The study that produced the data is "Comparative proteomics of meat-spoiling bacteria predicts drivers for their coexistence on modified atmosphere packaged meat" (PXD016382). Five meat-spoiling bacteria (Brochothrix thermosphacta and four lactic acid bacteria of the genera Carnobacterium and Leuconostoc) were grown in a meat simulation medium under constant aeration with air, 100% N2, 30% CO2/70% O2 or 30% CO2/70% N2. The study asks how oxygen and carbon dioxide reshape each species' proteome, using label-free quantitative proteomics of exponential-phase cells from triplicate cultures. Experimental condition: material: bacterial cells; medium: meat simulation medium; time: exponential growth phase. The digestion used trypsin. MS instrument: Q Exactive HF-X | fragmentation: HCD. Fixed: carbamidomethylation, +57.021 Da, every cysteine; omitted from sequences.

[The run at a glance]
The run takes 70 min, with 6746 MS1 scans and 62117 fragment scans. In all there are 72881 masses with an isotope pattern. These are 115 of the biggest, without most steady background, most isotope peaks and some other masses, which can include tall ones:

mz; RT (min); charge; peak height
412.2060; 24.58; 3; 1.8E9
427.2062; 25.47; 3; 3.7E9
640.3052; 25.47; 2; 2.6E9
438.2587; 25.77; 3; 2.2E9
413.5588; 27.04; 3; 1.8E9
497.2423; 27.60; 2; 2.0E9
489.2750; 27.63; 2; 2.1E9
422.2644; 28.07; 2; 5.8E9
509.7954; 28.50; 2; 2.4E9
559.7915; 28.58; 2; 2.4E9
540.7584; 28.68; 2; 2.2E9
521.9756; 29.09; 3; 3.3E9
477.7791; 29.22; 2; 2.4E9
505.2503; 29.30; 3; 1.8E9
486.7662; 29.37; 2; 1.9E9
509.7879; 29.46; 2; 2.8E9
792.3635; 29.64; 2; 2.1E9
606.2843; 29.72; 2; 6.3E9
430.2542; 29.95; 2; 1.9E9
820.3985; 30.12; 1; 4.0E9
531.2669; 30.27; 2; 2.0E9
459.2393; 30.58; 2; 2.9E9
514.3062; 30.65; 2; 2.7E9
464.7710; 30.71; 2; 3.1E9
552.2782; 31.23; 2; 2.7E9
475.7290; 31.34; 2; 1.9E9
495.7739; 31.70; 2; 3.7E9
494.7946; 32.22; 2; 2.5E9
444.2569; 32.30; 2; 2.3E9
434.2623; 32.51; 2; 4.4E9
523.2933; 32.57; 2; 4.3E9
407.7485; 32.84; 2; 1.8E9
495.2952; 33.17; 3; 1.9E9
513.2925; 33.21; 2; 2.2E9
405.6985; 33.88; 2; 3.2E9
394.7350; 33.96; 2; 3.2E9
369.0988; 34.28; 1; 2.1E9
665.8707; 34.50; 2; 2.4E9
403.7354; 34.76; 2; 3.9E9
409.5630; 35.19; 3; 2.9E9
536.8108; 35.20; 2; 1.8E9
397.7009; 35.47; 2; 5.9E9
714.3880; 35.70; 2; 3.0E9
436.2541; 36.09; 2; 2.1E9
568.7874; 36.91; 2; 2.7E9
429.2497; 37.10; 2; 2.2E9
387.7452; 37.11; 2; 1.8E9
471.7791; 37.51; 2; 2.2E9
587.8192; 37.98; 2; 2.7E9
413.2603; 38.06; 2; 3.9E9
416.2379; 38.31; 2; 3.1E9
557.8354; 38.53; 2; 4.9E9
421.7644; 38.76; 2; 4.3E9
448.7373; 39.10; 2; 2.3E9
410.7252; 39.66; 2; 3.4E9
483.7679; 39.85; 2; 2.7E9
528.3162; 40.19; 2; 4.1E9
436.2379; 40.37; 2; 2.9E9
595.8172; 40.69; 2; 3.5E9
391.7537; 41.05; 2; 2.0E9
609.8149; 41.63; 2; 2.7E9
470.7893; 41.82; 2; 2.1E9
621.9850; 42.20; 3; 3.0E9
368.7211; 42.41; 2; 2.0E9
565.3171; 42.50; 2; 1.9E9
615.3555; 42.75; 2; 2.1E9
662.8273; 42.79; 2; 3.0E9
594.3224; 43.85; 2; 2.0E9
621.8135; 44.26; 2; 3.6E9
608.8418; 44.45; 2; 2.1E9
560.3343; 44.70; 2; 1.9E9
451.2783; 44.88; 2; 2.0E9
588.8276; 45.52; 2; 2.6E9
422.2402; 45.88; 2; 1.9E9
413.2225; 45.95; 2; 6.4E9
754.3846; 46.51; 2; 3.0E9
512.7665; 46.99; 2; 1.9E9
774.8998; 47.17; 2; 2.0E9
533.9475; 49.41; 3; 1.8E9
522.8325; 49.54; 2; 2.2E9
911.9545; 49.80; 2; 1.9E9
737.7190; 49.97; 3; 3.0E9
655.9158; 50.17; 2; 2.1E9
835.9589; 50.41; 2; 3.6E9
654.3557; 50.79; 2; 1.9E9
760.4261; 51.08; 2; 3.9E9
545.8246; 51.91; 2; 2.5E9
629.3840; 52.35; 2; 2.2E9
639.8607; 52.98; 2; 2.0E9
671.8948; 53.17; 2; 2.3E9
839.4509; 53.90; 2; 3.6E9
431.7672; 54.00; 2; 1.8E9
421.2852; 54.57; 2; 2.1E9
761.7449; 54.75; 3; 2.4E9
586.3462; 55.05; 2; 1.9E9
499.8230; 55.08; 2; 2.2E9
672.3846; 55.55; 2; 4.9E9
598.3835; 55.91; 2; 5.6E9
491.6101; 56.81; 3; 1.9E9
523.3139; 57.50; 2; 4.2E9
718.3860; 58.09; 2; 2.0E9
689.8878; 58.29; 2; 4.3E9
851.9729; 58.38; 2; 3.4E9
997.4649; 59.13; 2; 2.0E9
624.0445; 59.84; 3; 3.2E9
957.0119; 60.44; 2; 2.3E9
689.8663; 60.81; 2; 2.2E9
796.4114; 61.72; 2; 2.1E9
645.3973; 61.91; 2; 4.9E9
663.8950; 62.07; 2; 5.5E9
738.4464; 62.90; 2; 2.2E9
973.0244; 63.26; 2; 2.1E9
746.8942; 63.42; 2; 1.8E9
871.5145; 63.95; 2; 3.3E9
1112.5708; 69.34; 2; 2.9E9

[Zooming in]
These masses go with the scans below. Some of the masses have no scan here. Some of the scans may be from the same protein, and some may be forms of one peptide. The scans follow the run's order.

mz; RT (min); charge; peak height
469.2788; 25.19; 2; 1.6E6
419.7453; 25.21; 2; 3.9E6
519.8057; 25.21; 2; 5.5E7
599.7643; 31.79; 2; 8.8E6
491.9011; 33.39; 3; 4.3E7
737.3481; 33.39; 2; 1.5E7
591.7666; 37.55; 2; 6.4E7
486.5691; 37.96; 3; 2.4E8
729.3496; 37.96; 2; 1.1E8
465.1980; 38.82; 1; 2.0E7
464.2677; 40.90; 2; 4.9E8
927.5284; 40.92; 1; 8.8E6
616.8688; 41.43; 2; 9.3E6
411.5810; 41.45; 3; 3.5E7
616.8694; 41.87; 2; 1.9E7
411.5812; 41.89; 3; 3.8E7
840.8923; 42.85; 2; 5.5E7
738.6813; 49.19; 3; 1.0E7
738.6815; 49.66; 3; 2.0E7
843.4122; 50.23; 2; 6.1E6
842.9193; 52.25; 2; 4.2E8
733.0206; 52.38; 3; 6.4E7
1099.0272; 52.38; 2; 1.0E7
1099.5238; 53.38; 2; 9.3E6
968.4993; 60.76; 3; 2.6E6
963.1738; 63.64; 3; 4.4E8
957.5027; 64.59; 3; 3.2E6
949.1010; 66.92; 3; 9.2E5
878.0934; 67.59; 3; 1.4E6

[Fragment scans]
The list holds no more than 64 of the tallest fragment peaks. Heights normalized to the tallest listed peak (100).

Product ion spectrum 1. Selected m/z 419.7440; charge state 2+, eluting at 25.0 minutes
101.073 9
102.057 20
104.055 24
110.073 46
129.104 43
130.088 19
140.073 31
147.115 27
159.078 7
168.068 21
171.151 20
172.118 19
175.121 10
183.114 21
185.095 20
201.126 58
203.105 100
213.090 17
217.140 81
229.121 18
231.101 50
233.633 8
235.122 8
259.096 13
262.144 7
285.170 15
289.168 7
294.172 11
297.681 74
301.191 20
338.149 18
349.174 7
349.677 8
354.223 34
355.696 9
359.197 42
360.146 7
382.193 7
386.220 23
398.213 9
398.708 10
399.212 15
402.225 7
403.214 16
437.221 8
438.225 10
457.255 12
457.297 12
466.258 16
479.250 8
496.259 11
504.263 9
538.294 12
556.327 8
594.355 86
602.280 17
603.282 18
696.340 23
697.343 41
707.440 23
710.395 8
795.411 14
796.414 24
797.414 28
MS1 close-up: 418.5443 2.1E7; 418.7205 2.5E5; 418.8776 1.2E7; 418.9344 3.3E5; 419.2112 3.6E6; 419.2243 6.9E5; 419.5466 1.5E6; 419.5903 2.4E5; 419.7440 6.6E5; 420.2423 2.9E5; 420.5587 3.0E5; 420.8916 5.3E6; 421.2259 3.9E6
Hits:
1. MLHRPGK | almost certain
From: Arginine deiminase (arcA, A0AAW8RAT9)
Labelled peaks: imm M = 104.06, imm H = 110.07, y1-H2O = 129.10, y1-NH3 = 130.09, y1 = 147.12, a2 = 217.14, y5-NH3(2+) = 289.17, y5(2+) = 297.68, y3 = 301.19, y6(2+) = 354.22, b3 = 382.19, y4 = 457.30, b4 = 538.29, y5 = 594.36, y6 = 707.44

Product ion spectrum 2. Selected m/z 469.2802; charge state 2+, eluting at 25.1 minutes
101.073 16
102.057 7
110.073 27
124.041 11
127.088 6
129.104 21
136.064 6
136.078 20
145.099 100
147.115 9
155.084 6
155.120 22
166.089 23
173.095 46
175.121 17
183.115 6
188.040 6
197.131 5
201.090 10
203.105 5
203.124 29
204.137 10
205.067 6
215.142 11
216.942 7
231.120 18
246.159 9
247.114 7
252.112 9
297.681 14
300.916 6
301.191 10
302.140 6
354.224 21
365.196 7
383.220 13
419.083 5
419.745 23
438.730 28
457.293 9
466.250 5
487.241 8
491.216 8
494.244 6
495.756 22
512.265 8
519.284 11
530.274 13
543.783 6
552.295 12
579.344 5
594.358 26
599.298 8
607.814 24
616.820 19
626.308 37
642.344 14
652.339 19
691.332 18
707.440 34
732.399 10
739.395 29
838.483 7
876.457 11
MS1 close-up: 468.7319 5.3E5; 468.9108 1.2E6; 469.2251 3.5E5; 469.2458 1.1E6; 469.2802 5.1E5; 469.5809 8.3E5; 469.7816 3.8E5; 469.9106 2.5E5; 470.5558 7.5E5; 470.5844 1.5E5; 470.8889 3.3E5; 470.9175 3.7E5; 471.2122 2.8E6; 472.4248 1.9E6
Against scan 1, this peptide measures about 99.07 Da heavier. The two peak together, so the shorter may have broken off the longer in the ion source. Shared peaks include scan 1's y1, y3, y4, y5, y5(2+), y6 and y6(2+).
Hits:
1. VMLHRPGK | almost certain
From: Arginine deiminase (arcA, A0AAW8RAT9)
Labelled peaks: imm H = 110.07, y1-H2O = 129.10, y1 = 147.12, a2 = 203.12, y2 = 204.14, b2 = 231.12, y5(2+) = 297.68, y3 = 301.19, y6(2+) = 354.22, y7(2+) = 419.75, y4 = 457.29, y5 = 594.36, y6 = 707.44, y7 = 838.48

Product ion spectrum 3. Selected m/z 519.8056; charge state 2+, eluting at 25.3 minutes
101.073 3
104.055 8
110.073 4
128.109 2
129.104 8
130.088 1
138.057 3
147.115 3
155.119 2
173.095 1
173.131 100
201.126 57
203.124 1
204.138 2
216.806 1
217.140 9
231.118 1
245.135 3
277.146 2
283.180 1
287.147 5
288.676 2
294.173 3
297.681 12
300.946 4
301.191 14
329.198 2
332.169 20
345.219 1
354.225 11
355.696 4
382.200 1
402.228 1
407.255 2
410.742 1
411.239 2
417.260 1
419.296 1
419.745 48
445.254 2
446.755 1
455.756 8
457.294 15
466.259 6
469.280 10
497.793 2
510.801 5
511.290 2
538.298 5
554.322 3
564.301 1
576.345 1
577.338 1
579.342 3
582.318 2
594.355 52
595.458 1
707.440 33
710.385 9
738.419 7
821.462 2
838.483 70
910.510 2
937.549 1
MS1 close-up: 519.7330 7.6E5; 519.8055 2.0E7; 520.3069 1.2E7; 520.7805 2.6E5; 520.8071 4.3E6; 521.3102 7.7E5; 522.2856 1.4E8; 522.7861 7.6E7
Against scan 2, this peptide measures about 101.05 Da heavier. The two peak together, so the shorter may have broken off the longer in the ion source. Recurring here: that scan's y3, y4, y5, y5(2+), y6, y6(2+), y7 and y7(2+). Shifted by that mass: scan 2's b2 to 332.17 (b3 here).
Hits:
1. TVMLHRPGK | almost certain
From: Arginine deiminase (arcA, A0AAW8RAT9)
Labelled peaks: imm M = 104.06, imm H = 110.07, y1-H2O = 129.10, y1-NH3 = 130.09, y1 = 147.12, a2 = 173.13, b2 = 201.13, internal-VM-CO = 203.12, y2 = 204.14, internal-ML-CO = 217.14, internal-VM = 231.12, internal-ML = 245.14, y3-H2O = 283.18, internal-HR = 294.17, y5(2+) = 297.68, y3 = 301.19, b3 = 332.17, y6(2+) = 354.23, internal-LHR = 407.26, a4 = 417.26, y7(2+) = 419.75, b4 = 445.25, b8(2+) = 446.76, y4 = 457.29, y8(2+) = 469.28, parent-H2O(2+) = 510.80, parent-NH3(2+) = 511.29, internal-MLHR = 538.30, a5 = 554.32, b5-H2O = 564.30, b5 = 582.32, y5 = 594.36, y6 = 707.44, b6 = 738.42, y7-NH3 = 821.46, y7 = 838.48, y8 = 937.55

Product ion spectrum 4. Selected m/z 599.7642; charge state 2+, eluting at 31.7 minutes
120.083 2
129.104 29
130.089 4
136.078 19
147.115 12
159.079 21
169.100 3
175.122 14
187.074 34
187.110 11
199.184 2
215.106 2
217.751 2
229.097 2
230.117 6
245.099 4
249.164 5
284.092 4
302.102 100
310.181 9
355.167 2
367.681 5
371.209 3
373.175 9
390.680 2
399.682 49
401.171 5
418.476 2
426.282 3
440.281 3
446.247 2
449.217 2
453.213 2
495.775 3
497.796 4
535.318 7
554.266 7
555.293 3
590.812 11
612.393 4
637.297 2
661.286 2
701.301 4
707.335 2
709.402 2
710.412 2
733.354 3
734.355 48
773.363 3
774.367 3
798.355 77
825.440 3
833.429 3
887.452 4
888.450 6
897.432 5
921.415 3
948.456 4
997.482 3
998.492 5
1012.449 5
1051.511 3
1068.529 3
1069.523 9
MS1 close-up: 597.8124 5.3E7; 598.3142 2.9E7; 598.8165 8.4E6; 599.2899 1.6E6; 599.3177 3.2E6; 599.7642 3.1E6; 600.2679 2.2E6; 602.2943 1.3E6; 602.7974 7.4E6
Hits:
1. DADVPM(+15.99)TYDR | almost certain
From: Arginine deiminase (arcA, A0AAW8RAT9)
Labelled peaks: imm Y = 136.08, a2 = 159.08, y1 = 175.12, b2 = 187.07, internal-DV-CO = 187.11, internal-DV = 215.11, internal-PM(+15.99) = 245.10, b3-H2O = 284.09, b3 = 302.10, y6-CH4SO(2+) = 367.68, a4 = 373.18, y6-H2O(2+) = 390.68, y6(2+) = 399.68, b4 = 401.17, y7(2+) = 449.22, y3 = 453.21, y4 = 554.27, y5 = 701.30, y6-CH4SO = 734.36, y6 = 798.36, y7-CH4SO = 833.43, y7 = 897.43, y8-CH4SO = 948.46, y8 = 1012.45

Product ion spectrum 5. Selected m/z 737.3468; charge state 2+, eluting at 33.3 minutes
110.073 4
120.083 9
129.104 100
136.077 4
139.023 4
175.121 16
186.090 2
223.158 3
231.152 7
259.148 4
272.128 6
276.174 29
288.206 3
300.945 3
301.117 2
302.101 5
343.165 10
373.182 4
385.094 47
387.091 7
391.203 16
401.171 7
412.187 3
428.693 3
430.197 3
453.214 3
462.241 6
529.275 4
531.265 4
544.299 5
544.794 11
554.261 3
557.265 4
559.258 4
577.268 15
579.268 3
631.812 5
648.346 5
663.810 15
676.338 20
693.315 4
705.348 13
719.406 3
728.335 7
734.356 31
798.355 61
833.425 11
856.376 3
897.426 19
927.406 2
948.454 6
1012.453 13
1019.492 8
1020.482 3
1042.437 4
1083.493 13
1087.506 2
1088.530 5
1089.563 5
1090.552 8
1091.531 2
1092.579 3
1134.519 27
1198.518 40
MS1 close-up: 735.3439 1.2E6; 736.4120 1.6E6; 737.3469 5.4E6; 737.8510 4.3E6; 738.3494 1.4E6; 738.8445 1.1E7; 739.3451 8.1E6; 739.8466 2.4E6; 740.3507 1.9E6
Relative to scan 4, the neutral mass is about 275.17 Da heavier. Shared peaks include scan 4's y1, y3, y4, y6, y7 and y8. Shifted by that mass: scan 4's b2 to 462.24 (b4 here), b3 to 577.27 (b5 here), b4 to 676.34 (b6 here).
Hits:
1. FKDADVPM(+15.99)TYDR | almost certain
From: Arginine deiminase (arcA, A0AAW8RAT9)
Labelled peaks: imm F = 120.08, imm Y = 136.08, y1 = 175.12, b2-NH3 = 259.15, b2 = 276.17, internal-DAD = 302.10, b3 = 391.20, internal-DADV = 401.17, internal-KDAD = 430.20, y3 = 453.21, b4 = 462.24, y4 = 554.26, b5-H2O = 559.26, b5 = 577.27, y11-CH4SO(2+) = 631.81, a6 = 648.35, y11(2+) = 663.81, b6 = 676.34, parent-CH4SO(2+) = 705.35, parent-H2O(2+) = 728.34, y6-CH4SO = 734.36, y6 = 798.36, y7-CH4SO = 833.43, y7 = 897.43, y8-CH4SO = 948.45, y8 = 1012.45, y9-CH4SO = 1019.49, y9 = 1083.49, y10-CH4SO = 1134.52, y10 = 1198.52

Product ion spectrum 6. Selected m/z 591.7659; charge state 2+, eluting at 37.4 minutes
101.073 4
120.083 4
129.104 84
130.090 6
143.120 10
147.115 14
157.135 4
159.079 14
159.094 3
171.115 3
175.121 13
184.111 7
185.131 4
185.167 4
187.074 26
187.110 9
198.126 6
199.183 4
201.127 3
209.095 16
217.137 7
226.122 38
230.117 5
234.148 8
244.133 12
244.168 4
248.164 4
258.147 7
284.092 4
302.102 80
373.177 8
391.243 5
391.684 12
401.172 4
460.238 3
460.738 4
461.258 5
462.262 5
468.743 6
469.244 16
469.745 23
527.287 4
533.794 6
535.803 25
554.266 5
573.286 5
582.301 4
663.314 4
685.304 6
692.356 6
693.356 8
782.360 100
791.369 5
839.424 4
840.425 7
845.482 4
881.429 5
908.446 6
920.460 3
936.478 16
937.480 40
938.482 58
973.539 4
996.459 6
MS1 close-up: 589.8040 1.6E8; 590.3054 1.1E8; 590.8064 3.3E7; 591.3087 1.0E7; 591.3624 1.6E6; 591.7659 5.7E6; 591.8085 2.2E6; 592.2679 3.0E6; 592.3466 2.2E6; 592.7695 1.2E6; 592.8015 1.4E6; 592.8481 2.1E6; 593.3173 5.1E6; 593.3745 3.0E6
Against scan 4, the neutral mass is about 16.00 Da lighter. Recurring here: that scan's b2, b3, b4, y1 and y4. Moved by the same mass, divided by the ion's charge: scan 4's y5 to 685.30, y6 to 782.36, y6(2+) to 391.68, y7 to 881.43, y8 to 996.46.
Hits:
1. DADVPMTYDR | almost certain
From: Arginine deiminase (arcA, A0AAW8RAT9)
Labelled peaks: a2 = 159.08, y1 = 175.12, b2 = 187.07, b3-H2O = 284.09, b3 = 302.10, a4 = 373.18, y6(2+) = 391.68, b4 = 401.17, y4 = 554.27, y5 = 685.30, y6 = 782.36, y7 = 881.43, y8 = 996.46

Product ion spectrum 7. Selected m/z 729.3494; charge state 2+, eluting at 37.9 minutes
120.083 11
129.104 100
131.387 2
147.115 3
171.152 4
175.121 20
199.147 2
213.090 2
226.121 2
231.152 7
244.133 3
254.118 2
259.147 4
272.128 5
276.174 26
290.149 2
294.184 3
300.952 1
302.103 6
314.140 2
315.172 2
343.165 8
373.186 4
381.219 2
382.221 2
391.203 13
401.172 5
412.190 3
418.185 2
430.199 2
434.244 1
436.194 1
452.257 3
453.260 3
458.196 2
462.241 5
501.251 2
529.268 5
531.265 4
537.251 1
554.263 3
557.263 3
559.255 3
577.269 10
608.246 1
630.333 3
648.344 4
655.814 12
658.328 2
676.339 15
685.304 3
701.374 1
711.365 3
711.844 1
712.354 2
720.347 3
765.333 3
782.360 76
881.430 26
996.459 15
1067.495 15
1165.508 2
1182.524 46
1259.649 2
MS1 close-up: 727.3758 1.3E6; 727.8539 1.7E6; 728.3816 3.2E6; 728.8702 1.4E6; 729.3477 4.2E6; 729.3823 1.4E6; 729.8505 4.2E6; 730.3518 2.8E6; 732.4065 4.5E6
Relative to scan 5, the neutral mass is about 15.99 Da lighter. Recurring here: that scan's b2, b3, b4, b5, b6, y1 and y4. Moved by the same mass: scan 5's y6 to 782.36, y7 to 881.43, y8 to 996.46, y9 to 1067.50, y10 to 1182.52.
Hits:
1. FKDADVPMTYDR | almost certain
From: Arginine deiminase (arcA, A0AAW8RAT9)
Labelled peaks: imm F = 120.08, y1 = 175.12, internal-KD = 244.13, b2-NH3 = 259.15, b2 = 276.17, y2 = 290.15, internal-DAD = 302.10, internal-KDA = 315.17, b3 = 391.20, internal-DADV = 401.17, internal-KDAD = 430.20, a4 = 434.24, b4 = 462.24, y4 = 554.26, b5-H2O = 559.26, b5 = 577.27, internal-PMTYD = 608.25, a6 = 648.34, y11(2+) = 655.81, b6-H2O = 658.33, b6 = 676.34, y5 = 685.30, parent-H2O(2+) = 720.35, y6-NH3 = 765.33, y6 = 782.36, y7 = 881.43, y8 = 996.46, y9 = 1067.50, y10-NH3 = 1165.51, y10 = 1182.52

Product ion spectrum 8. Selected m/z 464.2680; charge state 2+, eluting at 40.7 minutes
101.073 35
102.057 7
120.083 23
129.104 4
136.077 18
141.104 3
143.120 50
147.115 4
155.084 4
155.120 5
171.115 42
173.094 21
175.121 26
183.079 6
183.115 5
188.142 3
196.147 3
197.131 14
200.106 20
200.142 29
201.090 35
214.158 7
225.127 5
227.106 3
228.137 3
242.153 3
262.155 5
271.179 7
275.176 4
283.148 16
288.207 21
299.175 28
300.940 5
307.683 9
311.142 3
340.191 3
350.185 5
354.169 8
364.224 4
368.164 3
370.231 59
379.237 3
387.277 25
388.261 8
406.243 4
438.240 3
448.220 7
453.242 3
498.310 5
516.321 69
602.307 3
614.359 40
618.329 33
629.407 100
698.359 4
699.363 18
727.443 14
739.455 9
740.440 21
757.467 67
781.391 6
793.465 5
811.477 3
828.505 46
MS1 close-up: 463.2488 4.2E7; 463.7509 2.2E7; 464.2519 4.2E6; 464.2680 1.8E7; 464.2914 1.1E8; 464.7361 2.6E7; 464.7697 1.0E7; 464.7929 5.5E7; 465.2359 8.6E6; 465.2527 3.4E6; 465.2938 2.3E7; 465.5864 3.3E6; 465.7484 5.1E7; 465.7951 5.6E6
Hits:
1. AELPELGAK | highly likely
From: Arginine deiminase (arcA, A0AAW8RAT9)
Labelled peaks: imm E = 102.06, y1-H2O = 129.10, y1 = 147.12, a2 = 173.09, b2-H2O = 183.08, y2-H2O = 200.14, b2 = 201.09, y3 = 275.18, y6(2+) = 307.68, y7(2+) = 364.22, y4 = 388.26, y6 = 614.36, y7 = 727.44
Apparently also in the isolation window: VAQIEVIR (2+, m/z 464.29): b2 = 171.12, y1 = 175.12, y2 = 288.21, b3 = 299.18, y3 = 387.28, y4 = 516.32, y5 = 629.41, y6 = 757.47, y7 = 828.51

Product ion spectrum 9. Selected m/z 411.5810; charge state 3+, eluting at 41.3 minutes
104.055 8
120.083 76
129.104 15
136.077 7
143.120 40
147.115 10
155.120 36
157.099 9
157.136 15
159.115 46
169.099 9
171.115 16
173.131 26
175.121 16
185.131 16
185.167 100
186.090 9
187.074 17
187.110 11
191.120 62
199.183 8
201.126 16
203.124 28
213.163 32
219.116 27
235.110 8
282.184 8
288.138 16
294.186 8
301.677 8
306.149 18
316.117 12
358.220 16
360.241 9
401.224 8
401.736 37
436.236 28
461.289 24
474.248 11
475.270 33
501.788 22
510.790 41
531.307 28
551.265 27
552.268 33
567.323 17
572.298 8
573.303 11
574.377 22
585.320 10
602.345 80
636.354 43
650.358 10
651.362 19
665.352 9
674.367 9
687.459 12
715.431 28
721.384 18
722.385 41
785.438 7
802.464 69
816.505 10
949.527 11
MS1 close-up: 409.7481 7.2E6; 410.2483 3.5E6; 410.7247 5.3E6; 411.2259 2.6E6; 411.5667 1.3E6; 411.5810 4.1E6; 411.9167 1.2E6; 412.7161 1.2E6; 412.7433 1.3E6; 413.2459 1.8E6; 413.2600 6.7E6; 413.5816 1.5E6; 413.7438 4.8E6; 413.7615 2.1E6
Hits:
1. VLAFSIANNRK | almost certain
From: Arginine deiminase (arcA, A0AAW8RAT9)
Labelled peaks: imm F = 120.08, y1-H2O = 129.10, y1 = 147.12, internal-LA-CO = 157.14, internal-SI-CO = 173.13, internal-LA = 185.13, a2 = 185.17, internal-AN = 186.09, internal-AF-CO = 191.12, internal-SI = 201.13, b2 = 213.16, internal-AF = 219.12, internal-FS = 235.11, internal-AFS-H2O = 288.14, y5(2+) = 301.68, internal-AFS = 306.15, y6(2+) = 358.22, y7(2+) = 401.74, y8(2+) = 475.27, y9-H2O(2+) = 501.79, y9(2+) = 510.79, y4 = 531.31, y5-NH3 = 585.32, y5 = 602.35, y6 = 715.43, y7-NH3 = 785.44, y7 = 802.46, y8 = 949.53

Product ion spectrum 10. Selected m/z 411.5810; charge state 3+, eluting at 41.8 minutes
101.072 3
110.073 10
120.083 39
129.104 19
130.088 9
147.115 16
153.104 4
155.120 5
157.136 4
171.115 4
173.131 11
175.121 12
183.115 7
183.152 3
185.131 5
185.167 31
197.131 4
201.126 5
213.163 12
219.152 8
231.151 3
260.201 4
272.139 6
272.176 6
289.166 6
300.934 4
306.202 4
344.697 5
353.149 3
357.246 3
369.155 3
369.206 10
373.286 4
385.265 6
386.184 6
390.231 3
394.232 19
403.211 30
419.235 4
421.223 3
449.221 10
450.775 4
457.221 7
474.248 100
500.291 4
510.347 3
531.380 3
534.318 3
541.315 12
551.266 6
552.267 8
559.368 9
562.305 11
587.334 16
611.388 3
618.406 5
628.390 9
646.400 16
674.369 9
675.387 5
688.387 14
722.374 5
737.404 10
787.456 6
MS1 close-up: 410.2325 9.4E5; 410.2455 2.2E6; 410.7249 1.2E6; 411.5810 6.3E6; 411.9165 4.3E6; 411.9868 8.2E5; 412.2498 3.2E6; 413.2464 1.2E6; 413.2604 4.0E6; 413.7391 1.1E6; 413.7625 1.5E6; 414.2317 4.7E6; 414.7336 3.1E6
Hits:
1. KVLAFSIANNR | almost certain
From: Arginine deiminase (arcA, A0AAW8RAT9)
Labelled peaks: imm F = 120.08, internal-LA-CO = 157.14, internal-SI-CO = 173.13, y1 = 175.12, internal-SI-H2O = 183.12, internal-LA = 185.13, internal-VL-CO = 185.17, internal-SI = 201.13, internal-VL = 213.16, y2-NH3 = 272.14, y2 = 289.17, y3-NH3 = 386.18, y3 = 403.21, internal-LAFS = 419.24, y4-NH3 = 457.22, y4 = 474.25, b5 = 559.37, y5 = 587.33, a6 = 618.41, b6-H2O = 628.39, b6 = 646.40, y6 = 674.37

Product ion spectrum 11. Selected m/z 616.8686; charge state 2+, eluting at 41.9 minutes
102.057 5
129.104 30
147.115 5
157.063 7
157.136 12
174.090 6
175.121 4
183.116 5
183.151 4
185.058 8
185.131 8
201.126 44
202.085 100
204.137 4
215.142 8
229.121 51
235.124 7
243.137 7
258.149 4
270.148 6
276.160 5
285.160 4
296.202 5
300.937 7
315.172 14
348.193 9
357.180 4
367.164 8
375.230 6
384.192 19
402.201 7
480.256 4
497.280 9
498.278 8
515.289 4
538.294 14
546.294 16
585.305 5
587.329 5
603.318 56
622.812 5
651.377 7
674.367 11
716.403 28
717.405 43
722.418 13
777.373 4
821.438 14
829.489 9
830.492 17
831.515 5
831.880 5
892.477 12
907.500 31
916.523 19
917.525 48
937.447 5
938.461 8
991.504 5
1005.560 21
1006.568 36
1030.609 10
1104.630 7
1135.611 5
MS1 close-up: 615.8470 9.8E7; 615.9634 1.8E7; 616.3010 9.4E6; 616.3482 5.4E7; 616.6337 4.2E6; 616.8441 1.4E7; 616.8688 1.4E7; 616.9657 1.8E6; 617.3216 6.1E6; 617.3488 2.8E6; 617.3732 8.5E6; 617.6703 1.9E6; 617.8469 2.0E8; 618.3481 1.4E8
The same neutral mass as scan 10, at another charge and at about the same time. Recurring here: that scan's y1, y5 and y6.
Hits:
1. KVLAFSIANNR | highly likely
From: Arginine deiminase (arcA, A0AAW8RAT9)
Labelled peaks: y1 = 175.12, y5 = 587.33, y6 = 674.37, y7 = 821.44, y8 = 892.48, y9 = 1005.56, y10 = 1104.63
Apparently also in the isolation window: SNISLIGPTGSGK (2+, m/z 615.85): y1 = 147.12, b2 = 202.09, y2 = 204.14, b3 = 315.17, y4 = 348.19, b4 = 402.20, b5 = 515.29, y6 = 546.29, y7 = 603.32, y8 = 716.40, y9 = 829.49, y10 = 916.52

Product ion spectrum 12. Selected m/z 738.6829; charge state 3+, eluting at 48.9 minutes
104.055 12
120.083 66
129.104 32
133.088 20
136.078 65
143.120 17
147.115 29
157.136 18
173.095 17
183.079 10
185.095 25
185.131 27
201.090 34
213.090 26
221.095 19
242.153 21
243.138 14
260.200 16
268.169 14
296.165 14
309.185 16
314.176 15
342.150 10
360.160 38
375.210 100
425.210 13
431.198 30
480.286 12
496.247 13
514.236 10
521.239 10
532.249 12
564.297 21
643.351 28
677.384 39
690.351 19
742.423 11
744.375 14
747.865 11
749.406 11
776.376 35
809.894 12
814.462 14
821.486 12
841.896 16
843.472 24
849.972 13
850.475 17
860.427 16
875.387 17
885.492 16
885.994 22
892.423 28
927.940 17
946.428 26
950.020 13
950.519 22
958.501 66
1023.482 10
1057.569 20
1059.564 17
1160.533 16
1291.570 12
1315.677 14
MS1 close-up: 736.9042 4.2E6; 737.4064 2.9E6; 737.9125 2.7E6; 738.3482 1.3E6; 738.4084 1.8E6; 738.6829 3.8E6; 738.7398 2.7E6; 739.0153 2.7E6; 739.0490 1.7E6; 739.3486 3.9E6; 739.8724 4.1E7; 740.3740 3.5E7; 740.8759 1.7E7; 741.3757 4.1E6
Hits:
1. DPFATMGN(+0.98)GVSLNHM(+15.99)YSVTR | highly likely
From: Arginine deiminase (arcA, A0AAW8RAT9)
Labelled peaks: imm M = 104.06, imm F = 120.08, imm Y = 136.08, a2 = 185.10, b2 = 213.09, b3-H2O = 342.15, b3 = 360.16, b4 = 431.20, b5-H2O = 514.24, b5 = 532.25, y12(2+) = 690.35, y14-CH4SO(2+) = 744.38, y13(2+) = 747.87, y14(2+) = 776.38, y15-CH4SO(2+) = 809.89, y15(2+) = 841.90, y16-CH4SO(2+) = 860.43, y16(2+) = 892.42, y17(2+) = 927.94, y8 = 1023.48

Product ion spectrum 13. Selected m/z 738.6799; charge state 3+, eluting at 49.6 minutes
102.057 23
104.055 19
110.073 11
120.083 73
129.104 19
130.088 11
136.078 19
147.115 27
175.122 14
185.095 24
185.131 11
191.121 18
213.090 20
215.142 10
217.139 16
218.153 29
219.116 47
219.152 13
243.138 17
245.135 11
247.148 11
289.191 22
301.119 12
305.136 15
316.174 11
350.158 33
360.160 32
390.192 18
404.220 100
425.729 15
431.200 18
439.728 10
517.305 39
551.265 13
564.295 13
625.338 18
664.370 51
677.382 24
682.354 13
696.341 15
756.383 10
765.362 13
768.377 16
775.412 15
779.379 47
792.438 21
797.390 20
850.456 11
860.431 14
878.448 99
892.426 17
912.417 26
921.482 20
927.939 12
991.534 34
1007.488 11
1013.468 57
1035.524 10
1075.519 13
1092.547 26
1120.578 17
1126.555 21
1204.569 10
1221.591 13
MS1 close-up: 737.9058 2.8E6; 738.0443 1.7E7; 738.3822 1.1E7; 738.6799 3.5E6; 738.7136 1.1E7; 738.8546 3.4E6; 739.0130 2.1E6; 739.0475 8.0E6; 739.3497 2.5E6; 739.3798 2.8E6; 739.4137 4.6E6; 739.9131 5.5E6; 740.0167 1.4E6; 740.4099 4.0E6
Same precursor as scan 12. A modification may sit on another residue here, which would move the fragments between the two sites. Recurring here: that scan's b2, b3, b4, y16(2+) and y17(2+).
Hits:
1. DPFATM(+15.99)GN(+0.98)GVSLNHMYSVTR | highly likely
From: Arginine deiminase (arcA, A0AAW8RAT9)
Labelled peaks: imm M = 104.06, imm H = 110.07, imm F = 120.08, imm Y = 136.08, y1 = 175.12, a2 = 185.10, b2 = 213.09, b3 = 360.16, b4 = 431.20, y5 = 625.34, y12(2+) = 682.35, y6 = 756.38, y14(2+) = 768.38, y16(2+) = 892.43, y17(2+) = 927.94, y8 = 1007.49, y9 = 1120.58

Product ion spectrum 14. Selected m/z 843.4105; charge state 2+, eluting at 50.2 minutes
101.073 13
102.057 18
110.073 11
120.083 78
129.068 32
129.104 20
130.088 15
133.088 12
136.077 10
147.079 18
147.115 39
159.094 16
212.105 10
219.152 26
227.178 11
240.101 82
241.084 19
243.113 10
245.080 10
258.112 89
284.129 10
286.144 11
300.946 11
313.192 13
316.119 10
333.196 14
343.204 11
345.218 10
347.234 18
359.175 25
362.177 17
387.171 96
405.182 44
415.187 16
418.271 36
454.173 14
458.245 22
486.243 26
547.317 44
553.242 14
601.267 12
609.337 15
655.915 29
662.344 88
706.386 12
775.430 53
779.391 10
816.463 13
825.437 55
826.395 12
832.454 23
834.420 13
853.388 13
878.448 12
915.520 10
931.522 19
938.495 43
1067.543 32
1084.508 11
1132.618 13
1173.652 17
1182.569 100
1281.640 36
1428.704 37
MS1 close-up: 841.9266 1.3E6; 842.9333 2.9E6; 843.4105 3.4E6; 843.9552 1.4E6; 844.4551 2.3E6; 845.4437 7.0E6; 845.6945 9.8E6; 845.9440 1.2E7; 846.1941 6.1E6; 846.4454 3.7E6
Hits:
1. EQFVDEYLN(+0.98)EASIK | almost certain
From: Arginine deiminase (arcA, A0AAW8RAT9)
Labelled peaks: imm Q = 101.07, a1 = 102.06, imm F = 120.08, y1-H2O = 129.10, y1-NH3 = 130.09, imm Y = 136.08, y1 = 147.12, b2-H2O = 240.10, b2-NH3 = 241.08, internal-DE = 245.08, b2 = 258.11, internal-N(+0.98)EA = 316.12, y3 = 347.23, internal-FVD = 362.18, b3-H2O = 387.17, b3 = 405.18, y4 = 418.27, b4-H2O = 486.24, y5 = 547.32, b5-H2O = 601.27, y6 = 662.34, y7 = 775.43, y8 = 938.50, y9 = 1067.54, y10 = 1182.57, y11 = 1281.64, y12 = 1428.70

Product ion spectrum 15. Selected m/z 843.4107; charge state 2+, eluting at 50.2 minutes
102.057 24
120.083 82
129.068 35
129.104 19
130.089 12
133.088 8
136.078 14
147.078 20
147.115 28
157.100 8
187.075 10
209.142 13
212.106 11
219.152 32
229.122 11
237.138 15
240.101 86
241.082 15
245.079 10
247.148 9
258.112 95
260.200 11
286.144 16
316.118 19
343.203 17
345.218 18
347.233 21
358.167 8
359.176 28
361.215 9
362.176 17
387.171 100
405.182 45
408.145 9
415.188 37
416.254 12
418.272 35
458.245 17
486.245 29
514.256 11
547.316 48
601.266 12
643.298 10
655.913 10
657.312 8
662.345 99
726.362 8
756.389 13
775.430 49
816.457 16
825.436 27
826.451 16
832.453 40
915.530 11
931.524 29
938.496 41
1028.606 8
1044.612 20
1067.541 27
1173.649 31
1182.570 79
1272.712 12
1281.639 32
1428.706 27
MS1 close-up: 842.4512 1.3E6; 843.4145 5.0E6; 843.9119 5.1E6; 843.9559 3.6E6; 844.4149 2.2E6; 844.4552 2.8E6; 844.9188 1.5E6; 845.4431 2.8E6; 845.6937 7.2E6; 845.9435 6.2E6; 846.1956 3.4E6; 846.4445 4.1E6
The same precursor as scan 14 and at about the same time. The peaks in common include that scan's y5, y6, y7, y8, y9, y10, y11 and y12.
Hits:
1. EQFVDEYLN(+0.98)EASIK | almost certain
From: Arginine deiminase (arcA, A0AAW8RAT9)
Labelled peaks: a1 = 102.06, imm F = 120.08, y1-H2O = 129.10, y1-NH3 = 130.09, imm Y = 136.08, y1 = 147.12, internal-FV-CO = 219.15, internal-LN(+0.98) = 229.12, b2-H2O = 240.10, b2-NH3 = 241.08, internal-DE = 245.08, internal-FV = 247.15, b2 = 258.11, y2 = 260.20, internal-N(+0.98)EA = 316.12, y3 = 347.23, internal-LN(+0.98)E = 358.17, internal-FVD = 362.18, b3-H2O = 387.17, b3 = 405.18, internal-DEY = 408.15, y4 = 418.27, b4-H2O = 486.25, y5 = 547.32, b5-H2O = 601.27, y6 = 662.35, y7 = 775.43, y8 = 938.50, y9 = 1067.54, y10 = 1182.57, y11 = 1281.64, y12 = 1428.71

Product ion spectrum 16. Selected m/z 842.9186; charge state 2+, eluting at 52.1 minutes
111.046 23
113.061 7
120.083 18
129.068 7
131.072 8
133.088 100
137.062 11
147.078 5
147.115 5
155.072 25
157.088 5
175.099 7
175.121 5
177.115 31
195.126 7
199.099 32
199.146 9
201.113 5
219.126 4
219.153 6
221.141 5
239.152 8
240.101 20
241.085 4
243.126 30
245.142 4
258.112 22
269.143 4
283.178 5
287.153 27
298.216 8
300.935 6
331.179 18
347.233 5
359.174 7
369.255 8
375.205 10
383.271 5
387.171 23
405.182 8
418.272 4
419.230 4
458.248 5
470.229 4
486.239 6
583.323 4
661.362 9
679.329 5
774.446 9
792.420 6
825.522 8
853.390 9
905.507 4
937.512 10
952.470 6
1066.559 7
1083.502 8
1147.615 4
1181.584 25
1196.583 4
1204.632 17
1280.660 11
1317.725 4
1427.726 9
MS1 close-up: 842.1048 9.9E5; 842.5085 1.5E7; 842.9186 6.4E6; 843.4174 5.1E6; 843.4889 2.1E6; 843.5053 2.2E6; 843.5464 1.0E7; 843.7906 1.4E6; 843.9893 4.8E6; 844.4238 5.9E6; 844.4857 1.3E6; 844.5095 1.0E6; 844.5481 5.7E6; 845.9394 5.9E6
Compared with scan 14, the neutral mass is about 0.98 Da lighter. The peaks in common include that scan's b2, b3, y1, y3 and y4. Shifted by that mass: scan 14's y6 to 661.36, y7 to 774.45, y8 to 937.51, y9 to 1066.56, y10 to 1181.58.
Hits:
1. EQFVDEYLNEASIK | almost certain
From: Arginine deiminase (arcA, A0AAW8RAT9)
Labelled peaks: imm F = 120.08, y1 = 147.12, b2-H2O = 240.10, b2-NH3 = 241.09, b2 = 258.11, y3 = 347.23, internal-QFV = 375.21, b3-H2O = 387.17, b3 = 405.18, y4 = 418.27, b4-H2O = 486.24, y6 = 661.36, y7 = 774.45, y8 = 937.51, y9 = 1066.56, y10 = 1181.58, y11 = 1280.66, y12 = 1427.73
Apparently also in the isolation window: VVVALGGNAILSTDASAK (2+, m/z 843.49): b2 = 199.15, b3 = 298.22, b4 = 369.26, y8 = 792.42, y9 = 905.51, y12 = 1147.62, y13 = 1204.63, y14 = 1317.73

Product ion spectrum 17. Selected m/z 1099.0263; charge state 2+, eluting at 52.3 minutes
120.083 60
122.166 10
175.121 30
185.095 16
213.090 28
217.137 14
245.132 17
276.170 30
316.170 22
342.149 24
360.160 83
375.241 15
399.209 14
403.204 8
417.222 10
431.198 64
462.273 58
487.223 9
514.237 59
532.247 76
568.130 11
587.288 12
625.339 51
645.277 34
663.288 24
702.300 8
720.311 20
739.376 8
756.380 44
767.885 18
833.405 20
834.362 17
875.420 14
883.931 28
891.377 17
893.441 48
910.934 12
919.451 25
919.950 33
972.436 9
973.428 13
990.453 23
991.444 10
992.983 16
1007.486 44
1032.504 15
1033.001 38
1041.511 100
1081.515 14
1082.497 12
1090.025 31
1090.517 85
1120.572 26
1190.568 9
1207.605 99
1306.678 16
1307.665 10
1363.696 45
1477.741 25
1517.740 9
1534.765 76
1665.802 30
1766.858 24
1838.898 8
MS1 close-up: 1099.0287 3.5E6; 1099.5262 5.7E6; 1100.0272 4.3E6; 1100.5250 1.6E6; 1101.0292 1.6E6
Compared with scan 13, this peptide measures about 16.98 Da lighter. The peaks in common include that scan's b2, b3, b4, y1, y5, y6, y8 and y9. Shifted by that mass, divided by the ion's charge: that scan's y16(2+) to 883.93, y17(2+) to 919.45.
Hits:
1. DPFATMGNGVSLNHMYSVTR | almost certain
From: Arginine deiminase (arcA, A0AAW8RAT9)
Labelled peaks: imm F = 120.08, y1 = 175.12, a2 = 185.10, b2 = 213.09, internal-PF-CO = 217.14, internal-PF = 245.13, y2 = 276.17, internal-PFA = 316.17, b3-H2O = 342.15, b3 = 360.16, y3 = 375.24, a4 = 403.20, b4 = 431.20, y4 = 462.27, b5-H2O = 514.24, b5 = 532.25, y5 = 625.34, b6-H2O = 645.28, b6 = 663.29, b7-H2O = 702.30, b7 = 720.31, y13(2+) = 739.38, y6 = 756.38, y14(2+) = 767.89, y15(2+) = 833.41, b8 = 834.36, y16(2+) = 883.93, b9 = 891.38, y7 = 893.44, y17-NH3(2+) = 910.93, y17(2+) = 919.45, y17(2+) M+1 = 919.95, b10-H2O = 972.44, b10-NH3 = 973.43, b10 = 990.45, y18(2+) = 992.98, y8 = 1007.49, y19-H2O(2+) = 1032.50, y19-NH3(2+) = 1033.00, y19(2+) = 1041.51, parent-H2O(2+) = 1090.03, parent-NH3(2+) = 1090.52, y9 = 1120.57, b12 = 1190.57, y10 = 1207.61, y11 = 1306.68, y12 = 1363.70, y13 = 1477.74, y14-NH3 = 1517.74, y14 = 1534.77, y15 = 1665.80, y16 = 1766.86

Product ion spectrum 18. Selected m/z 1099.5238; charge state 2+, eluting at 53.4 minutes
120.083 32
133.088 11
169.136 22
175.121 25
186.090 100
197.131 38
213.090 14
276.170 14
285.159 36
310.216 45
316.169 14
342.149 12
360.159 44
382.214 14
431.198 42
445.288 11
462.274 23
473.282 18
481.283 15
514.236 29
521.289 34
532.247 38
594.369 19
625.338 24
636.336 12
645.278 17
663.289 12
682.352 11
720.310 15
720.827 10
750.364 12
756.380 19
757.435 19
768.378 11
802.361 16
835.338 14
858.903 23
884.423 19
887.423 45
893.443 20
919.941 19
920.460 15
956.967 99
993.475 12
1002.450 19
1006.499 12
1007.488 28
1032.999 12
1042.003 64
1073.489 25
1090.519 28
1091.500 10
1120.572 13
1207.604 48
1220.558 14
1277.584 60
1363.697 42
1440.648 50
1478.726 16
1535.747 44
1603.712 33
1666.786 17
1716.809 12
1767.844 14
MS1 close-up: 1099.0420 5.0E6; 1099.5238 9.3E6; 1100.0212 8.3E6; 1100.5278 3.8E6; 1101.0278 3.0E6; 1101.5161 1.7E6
Relative to scan 17, this peptide measures about 0.99 Da heavier. Shared peaks include that scan's y4, y5, y6, y7, y8, y9, y10 and y12. Shifted by that mass, divided by the ion's charge: that scan's b8 to 835.34, y13 to 1478.73, y14 to 1535.75, y14(2+) to 768.38, y15 to 1666.79.
Hits:
1. DPFATMGN(+0.98)GVSLNHMYSVTR | almost certain
From: Arginine deiminase (arcA, A0AAW8RAT9)
Labelled peaks: imm F = 120.08, y1 = 175.12, b2 = 213.09, y2 = 276.17, internal-PFA = 316.17, b3-H2O = 342.15, b3 = 360.16, b4 = 431.20, y4 = 462.27, b5-H2O = 514.24, b5 = 532.25, y5 = 625.34, b6-H2O = 645.28, b6 = 663.29, y12(2+) = 682.35, b7 = 720.31, y6 = 756.38, y14(2+) = 768.38, b8 = 835.34, y16(2+) = 884.42, y7 = 893.44, y17(2+) = 919.94, y18(2+) = 993.48, y8 = 1007.49, y19-H2O(2+) = 1033.00, y19(2+) = 1042.00, parent-H2O(2+) = 1090.52, y9 = 1120.57, y10 = 1207.60, y12 = 1363.70, y13 = 1478.73, y14 = 1535.75, y15 = 1666.79, y16 = 1767.84

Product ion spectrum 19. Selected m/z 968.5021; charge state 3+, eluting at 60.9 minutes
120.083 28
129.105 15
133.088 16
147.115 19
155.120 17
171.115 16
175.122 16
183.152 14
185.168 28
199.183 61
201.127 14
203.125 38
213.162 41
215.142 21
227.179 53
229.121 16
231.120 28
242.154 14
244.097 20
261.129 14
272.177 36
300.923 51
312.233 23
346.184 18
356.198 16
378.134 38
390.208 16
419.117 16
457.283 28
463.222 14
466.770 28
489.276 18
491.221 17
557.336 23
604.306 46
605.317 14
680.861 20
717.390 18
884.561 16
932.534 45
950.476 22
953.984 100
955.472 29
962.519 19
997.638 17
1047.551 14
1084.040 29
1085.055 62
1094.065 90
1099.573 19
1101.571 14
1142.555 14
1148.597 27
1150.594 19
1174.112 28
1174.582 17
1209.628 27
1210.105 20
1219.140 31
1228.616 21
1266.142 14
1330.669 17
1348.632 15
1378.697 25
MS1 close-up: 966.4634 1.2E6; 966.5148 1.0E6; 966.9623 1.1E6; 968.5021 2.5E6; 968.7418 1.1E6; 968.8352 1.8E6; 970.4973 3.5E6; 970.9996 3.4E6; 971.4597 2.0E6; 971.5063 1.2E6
Hits:
1. LLFDDIP(+15.99)YLEQAQIEHDNFAQVLR | less likely
From: Arginine deiminase (arcA, A0AAW8RAT9), if the peptide is right
Labelled peaks: imm F = 120.08, y1 = 175.12, a2 = 199.18, b2 = 227.18, internal-FDD = 378.13, internal-IP(+15.99)Y = 390.21, b4 = 489.28, internal-LFDD = 491.22, b5 = 604.31, b6 = 717.39, y8 = 962.52, y18-H2O(2+) = 1085.06, y18(2+) = 1094.07, y9 = 1099.57, y19(2+) = 1150.59, y10 = 1228.62, y22-NH3(2+) = 1330.67

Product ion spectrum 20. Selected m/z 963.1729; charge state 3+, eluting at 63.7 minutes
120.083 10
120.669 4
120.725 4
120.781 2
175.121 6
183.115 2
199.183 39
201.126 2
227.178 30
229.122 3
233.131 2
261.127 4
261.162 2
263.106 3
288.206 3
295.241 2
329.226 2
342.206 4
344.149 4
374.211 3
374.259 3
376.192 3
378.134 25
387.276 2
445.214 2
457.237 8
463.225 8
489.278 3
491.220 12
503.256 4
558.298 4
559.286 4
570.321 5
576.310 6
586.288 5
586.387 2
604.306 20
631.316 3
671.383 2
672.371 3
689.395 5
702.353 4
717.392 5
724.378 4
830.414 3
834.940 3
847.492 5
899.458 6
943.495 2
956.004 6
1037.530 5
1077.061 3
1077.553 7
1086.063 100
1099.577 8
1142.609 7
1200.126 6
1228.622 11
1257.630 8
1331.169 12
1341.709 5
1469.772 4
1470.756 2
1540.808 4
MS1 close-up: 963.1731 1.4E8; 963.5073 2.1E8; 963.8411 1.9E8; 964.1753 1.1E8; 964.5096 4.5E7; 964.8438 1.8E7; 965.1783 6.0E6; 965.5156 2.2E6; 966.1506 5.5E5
Hits:
1. LLFDDIPYLEQAQIEHDNFAQVLR | almost certain
From: Arginine deiminase (arcA, A0AAW8RAT9)
Labelled peaks: imm F = 120.08, y1 = 175.12, a2 = 199.18, internal-DI-CO = 201.13, b2 = 227.18, internal-DI = 229.12, internal-PY-CO = 233.13, internal-PY = 261.13, internal-LF = 261.16, internal-FD = 263.11, y2 = 288.21, internal-DDI = 344.15, internal-IPY = 374.21, internal-LFD = 376.19, internal-FDD = 378.13, y3 = 387.28, b4 = 489.28, internal-LFDD = 491.22, internal-PYLE = 503.26, a5 = 576.31, b5 = 604.31, internal-PYLEQ = 631.32, a6 = 689.40, internal-PYLEQA = 702.35, b6 = 717.39, y14(2+) = 834.94, y7 = 847.49, y15(2+) = 899.46, y16(2+) = 956.00, y17(2+) = 1037.53, y18-H2O(2+) = 1077.06, y18-NH3(2+) = 1077.55, y18(2+) = 1086.06, y9 = 1099.58, y19(2+) = 1142.61, y20(2+) = 1200.13, y10 = 1228.62, y21(2+) = 1257.63, y22(2+) = 1331.17, y11 = 1341.71, y12 = 1469.77, y13 = 1540.81

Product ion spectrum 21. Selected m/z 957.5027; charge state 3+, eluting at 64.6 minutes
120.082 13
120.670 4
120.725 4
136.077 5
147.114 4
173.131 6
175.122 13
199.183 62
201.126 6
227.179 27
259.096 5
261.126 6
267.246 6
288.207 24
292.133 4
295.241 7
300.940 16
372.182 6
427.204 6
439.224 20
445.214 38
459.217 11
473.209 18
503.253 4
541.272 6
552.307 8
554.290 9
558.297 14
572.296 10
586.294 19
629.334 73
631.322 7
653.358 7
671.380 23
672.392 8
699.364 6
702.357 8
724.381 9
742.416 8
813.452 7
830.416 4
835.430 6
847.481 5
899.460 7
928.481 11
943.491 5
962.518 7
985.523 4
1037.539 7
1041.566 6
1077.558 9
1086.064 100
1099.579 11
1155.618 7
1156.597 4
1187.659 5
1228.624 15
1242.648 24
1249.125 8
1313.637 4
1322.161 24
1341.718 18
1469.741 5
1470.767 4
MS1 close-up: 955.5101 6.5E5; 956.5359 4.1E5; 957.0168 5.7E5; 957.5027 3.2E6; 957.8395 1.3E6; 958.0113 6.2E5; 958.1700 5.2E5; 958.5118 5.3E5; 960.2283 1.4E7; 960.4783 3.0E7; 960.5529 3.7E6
Hits: unassigned

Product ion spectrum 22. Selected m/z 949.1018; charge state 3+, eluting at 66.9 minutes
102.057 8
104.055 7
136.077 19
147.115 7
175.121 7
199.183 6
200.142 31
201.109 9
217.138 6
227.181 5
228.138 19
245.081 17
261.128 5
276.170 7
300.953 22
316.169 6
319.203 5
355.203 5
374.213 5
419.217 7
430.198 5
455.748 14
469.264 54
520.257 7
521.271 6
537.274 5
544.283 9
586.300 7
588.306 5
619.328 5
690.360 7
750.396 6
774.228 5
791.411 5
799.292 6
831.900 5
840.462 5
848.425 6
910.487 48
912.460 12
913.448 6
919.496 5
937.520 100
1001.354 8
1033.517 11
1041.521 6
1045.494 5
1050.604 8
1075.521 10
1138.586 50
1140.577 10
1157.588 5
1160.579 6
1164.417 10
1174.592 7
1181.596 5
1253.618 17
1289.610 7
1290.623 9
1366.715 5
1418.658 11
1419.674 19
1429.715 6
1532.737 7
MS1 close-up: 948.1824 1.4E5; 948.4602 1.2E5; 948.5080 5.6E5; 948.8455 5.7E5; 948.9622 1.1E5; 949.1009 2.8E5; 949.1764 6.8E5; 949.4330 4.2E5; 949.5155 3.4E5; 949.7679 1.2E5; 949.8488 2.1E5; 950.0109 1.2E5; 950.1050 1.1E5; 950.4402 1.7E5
Hits:
1. NLSDMVDSDYPFAIDPMPNLYFTR, carrying an aluminium ion in place of three protons (+23.958 Da) at an undetermined site | highly likely
From: Arginine deiminase (arcA, A0AAW8RAT9)
Labelled peaks: imm M = 104.06, imm Y = 136.08, y1 = 175.12, a2 = 200.14, b2 = 228.14, y2 = 276.17, internal-PFA = 316.17, b4 = 430.20, y7(2+) = 455.75, y8(2+) = 521.27, internal-PFAID = 544.28, y4 = 586.30, b7 = 799.29, y7 = 910.49, b9 = 1001.35, y8 = 1041.52, y9 = 1138.59, b10 = 1164.42, y10 = 1253.62, y11 = 1366.72

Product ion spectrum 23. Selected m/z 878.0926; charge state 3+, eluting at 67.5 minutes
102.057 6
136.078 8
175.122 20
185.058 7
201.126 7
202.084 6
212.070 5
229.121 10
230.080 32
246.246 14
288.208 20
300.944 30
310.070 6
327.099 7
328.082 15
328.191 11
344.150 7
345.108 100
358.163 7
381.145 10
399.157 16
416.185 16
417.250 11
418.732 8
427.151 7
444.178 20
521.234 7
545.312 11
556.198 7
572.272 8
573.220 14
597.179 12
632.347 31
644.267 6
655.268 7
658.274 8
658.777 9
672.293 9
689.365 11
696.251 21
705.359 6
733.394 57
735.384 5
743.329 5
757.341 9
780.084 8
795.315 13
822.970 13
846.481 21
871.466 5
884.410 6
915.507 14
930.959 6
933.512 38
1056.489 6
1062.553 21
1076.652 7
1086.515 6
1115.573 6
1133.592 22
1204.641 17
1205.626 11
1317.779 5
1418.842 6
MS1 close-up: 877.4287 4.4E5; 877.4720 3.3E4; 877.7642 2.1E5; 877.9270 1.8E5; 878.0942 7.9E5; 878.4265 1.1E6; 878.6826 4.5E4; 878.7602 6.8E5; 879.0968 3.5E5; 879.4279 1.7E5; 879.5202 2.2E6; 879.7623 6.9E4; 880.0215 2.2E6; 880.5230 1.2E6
Hits:
1. DNDVEVVYLEDLAAESLTSQELR, carrying an aluminium ion in place of three protons (+23.958 Da) at an undetermined site | highly likely
From: Arginine deiminase (arcA, A0AAW8RAT9)
Labelled peaks: imm E = 102.06, imm Y = 136.08, y1 = 175.12, internal-SL = 201.13, a2 = 202.08, b2-H2O = 212.07, internal-DL = 229.12, b2 = 230.08, y2 = 288.21, b3-H2O = 327.10, b3-NH3 = 328.08, b3 = 345.11, internal-LED = 358.16, a4 = 416.19, y3 = 417.25, b4-NH3 = 427.15, b4 = 444.18, internal-YLED = 521.23, y4 = 545.31, b5 = 597.18, y5 = 632.35, b6 = 696.25, y6 = 733.39, b7 = 795.32, y7 = 846.48, y8-H2O = 915.51, y8 = 933.51, y9 = 1062.55, y10-H2O = 1115.57, y10 = 1133.59, y11 = 1204.64

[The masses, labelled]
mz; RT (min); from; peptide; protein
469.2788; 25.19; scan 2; VMLHRPGK; arcA
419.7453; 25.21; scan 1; MLHRPGK; arcA
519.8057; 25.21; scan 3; TVMLHRPGK; arcA
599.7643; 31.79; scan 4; DADVPM(+15.99)TYDR; arcA
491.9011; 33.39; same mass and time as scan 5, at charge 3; FKDADVPM(+15.99)TYDR; arcA
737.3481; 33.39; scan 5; FKDADVPM(+15.99)TYDR; arcA
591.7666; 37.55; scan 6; DADVPMTYDR; arcA
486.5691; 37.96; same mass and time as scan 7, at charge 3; FKDADVPMTYDR; arcA
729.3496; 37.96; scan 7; FKDADVPMTYDR; arcA
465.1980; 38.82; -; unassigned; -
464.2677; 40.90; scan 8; AELPELGAK; arcA
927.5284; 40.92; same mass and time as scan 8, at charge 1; AELPELGAK; arcA
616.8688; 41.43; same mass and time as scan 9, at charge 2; VLAFSIANNRK; arcA
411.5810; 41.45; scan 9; VLAFSIANNRK; arcA
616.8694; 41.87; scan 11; KVLAFSIANNR; arcA
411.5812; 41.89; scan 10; KVLAFSIANNR; arcA
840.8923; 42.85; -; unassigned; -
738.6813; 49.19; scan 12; DPFATMGN(+0.98)GVSLNHM(+15.99)YSVTR; arcA
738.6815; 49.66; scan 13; DPFATM(+15.99)GN(+0.98)GVSLNHMYSVTR; arcA
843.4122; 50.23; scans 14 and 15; EQFVDEYLN(+0.98)EASIK; arcA
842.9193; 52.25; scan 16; EQFVDEYLNEASIK; arcA
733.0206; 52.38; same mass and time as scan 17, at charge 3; DPFATMGNGVSLNHMYSVTR; arcA
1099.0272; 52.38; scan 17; DPFATMGNGVSLNHMYSVTR; arcA
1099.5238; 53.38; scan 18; DPFATMGN(+0.98)GVSLNHMYSVTR; arcA
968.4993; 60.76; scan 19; LLFDDIP(+15.99)YLEQAQIEHDNFAQVLR (only a guess); arcA, if the peptide is right
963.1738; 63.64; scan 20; LLFDDIPYLEQAQIEHDNFAQVLR; arcA
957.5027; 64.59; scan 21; unassigned; -
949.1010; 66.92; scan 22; NLSDMVDSDYPFAIDPMPNLYFTR and an aluminium ion in place of three protons (+23.958 Da), position not fixed by the fragments; arcA
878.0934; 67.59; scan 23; DNDVEVVYLEDLAAESLTSQELR, carrying an aluminium ion in place of three protons (+23.958 Da) at an undetermined site; arcA

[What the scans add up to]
- Scans 1, 2, 3, 4, 5, 6, 7, 8, 9, 10, 11, 12, 13, 14, 15, 16, 17, 18, 20, 22 and 23: 13 peptides of Arginine deiminase (arcA, A0AAW8RAT9). These scans cover residues 18-26, 39-99, 131-183, 200-211 and 259-270 of its 412 residues. Scan 19 may belong here too.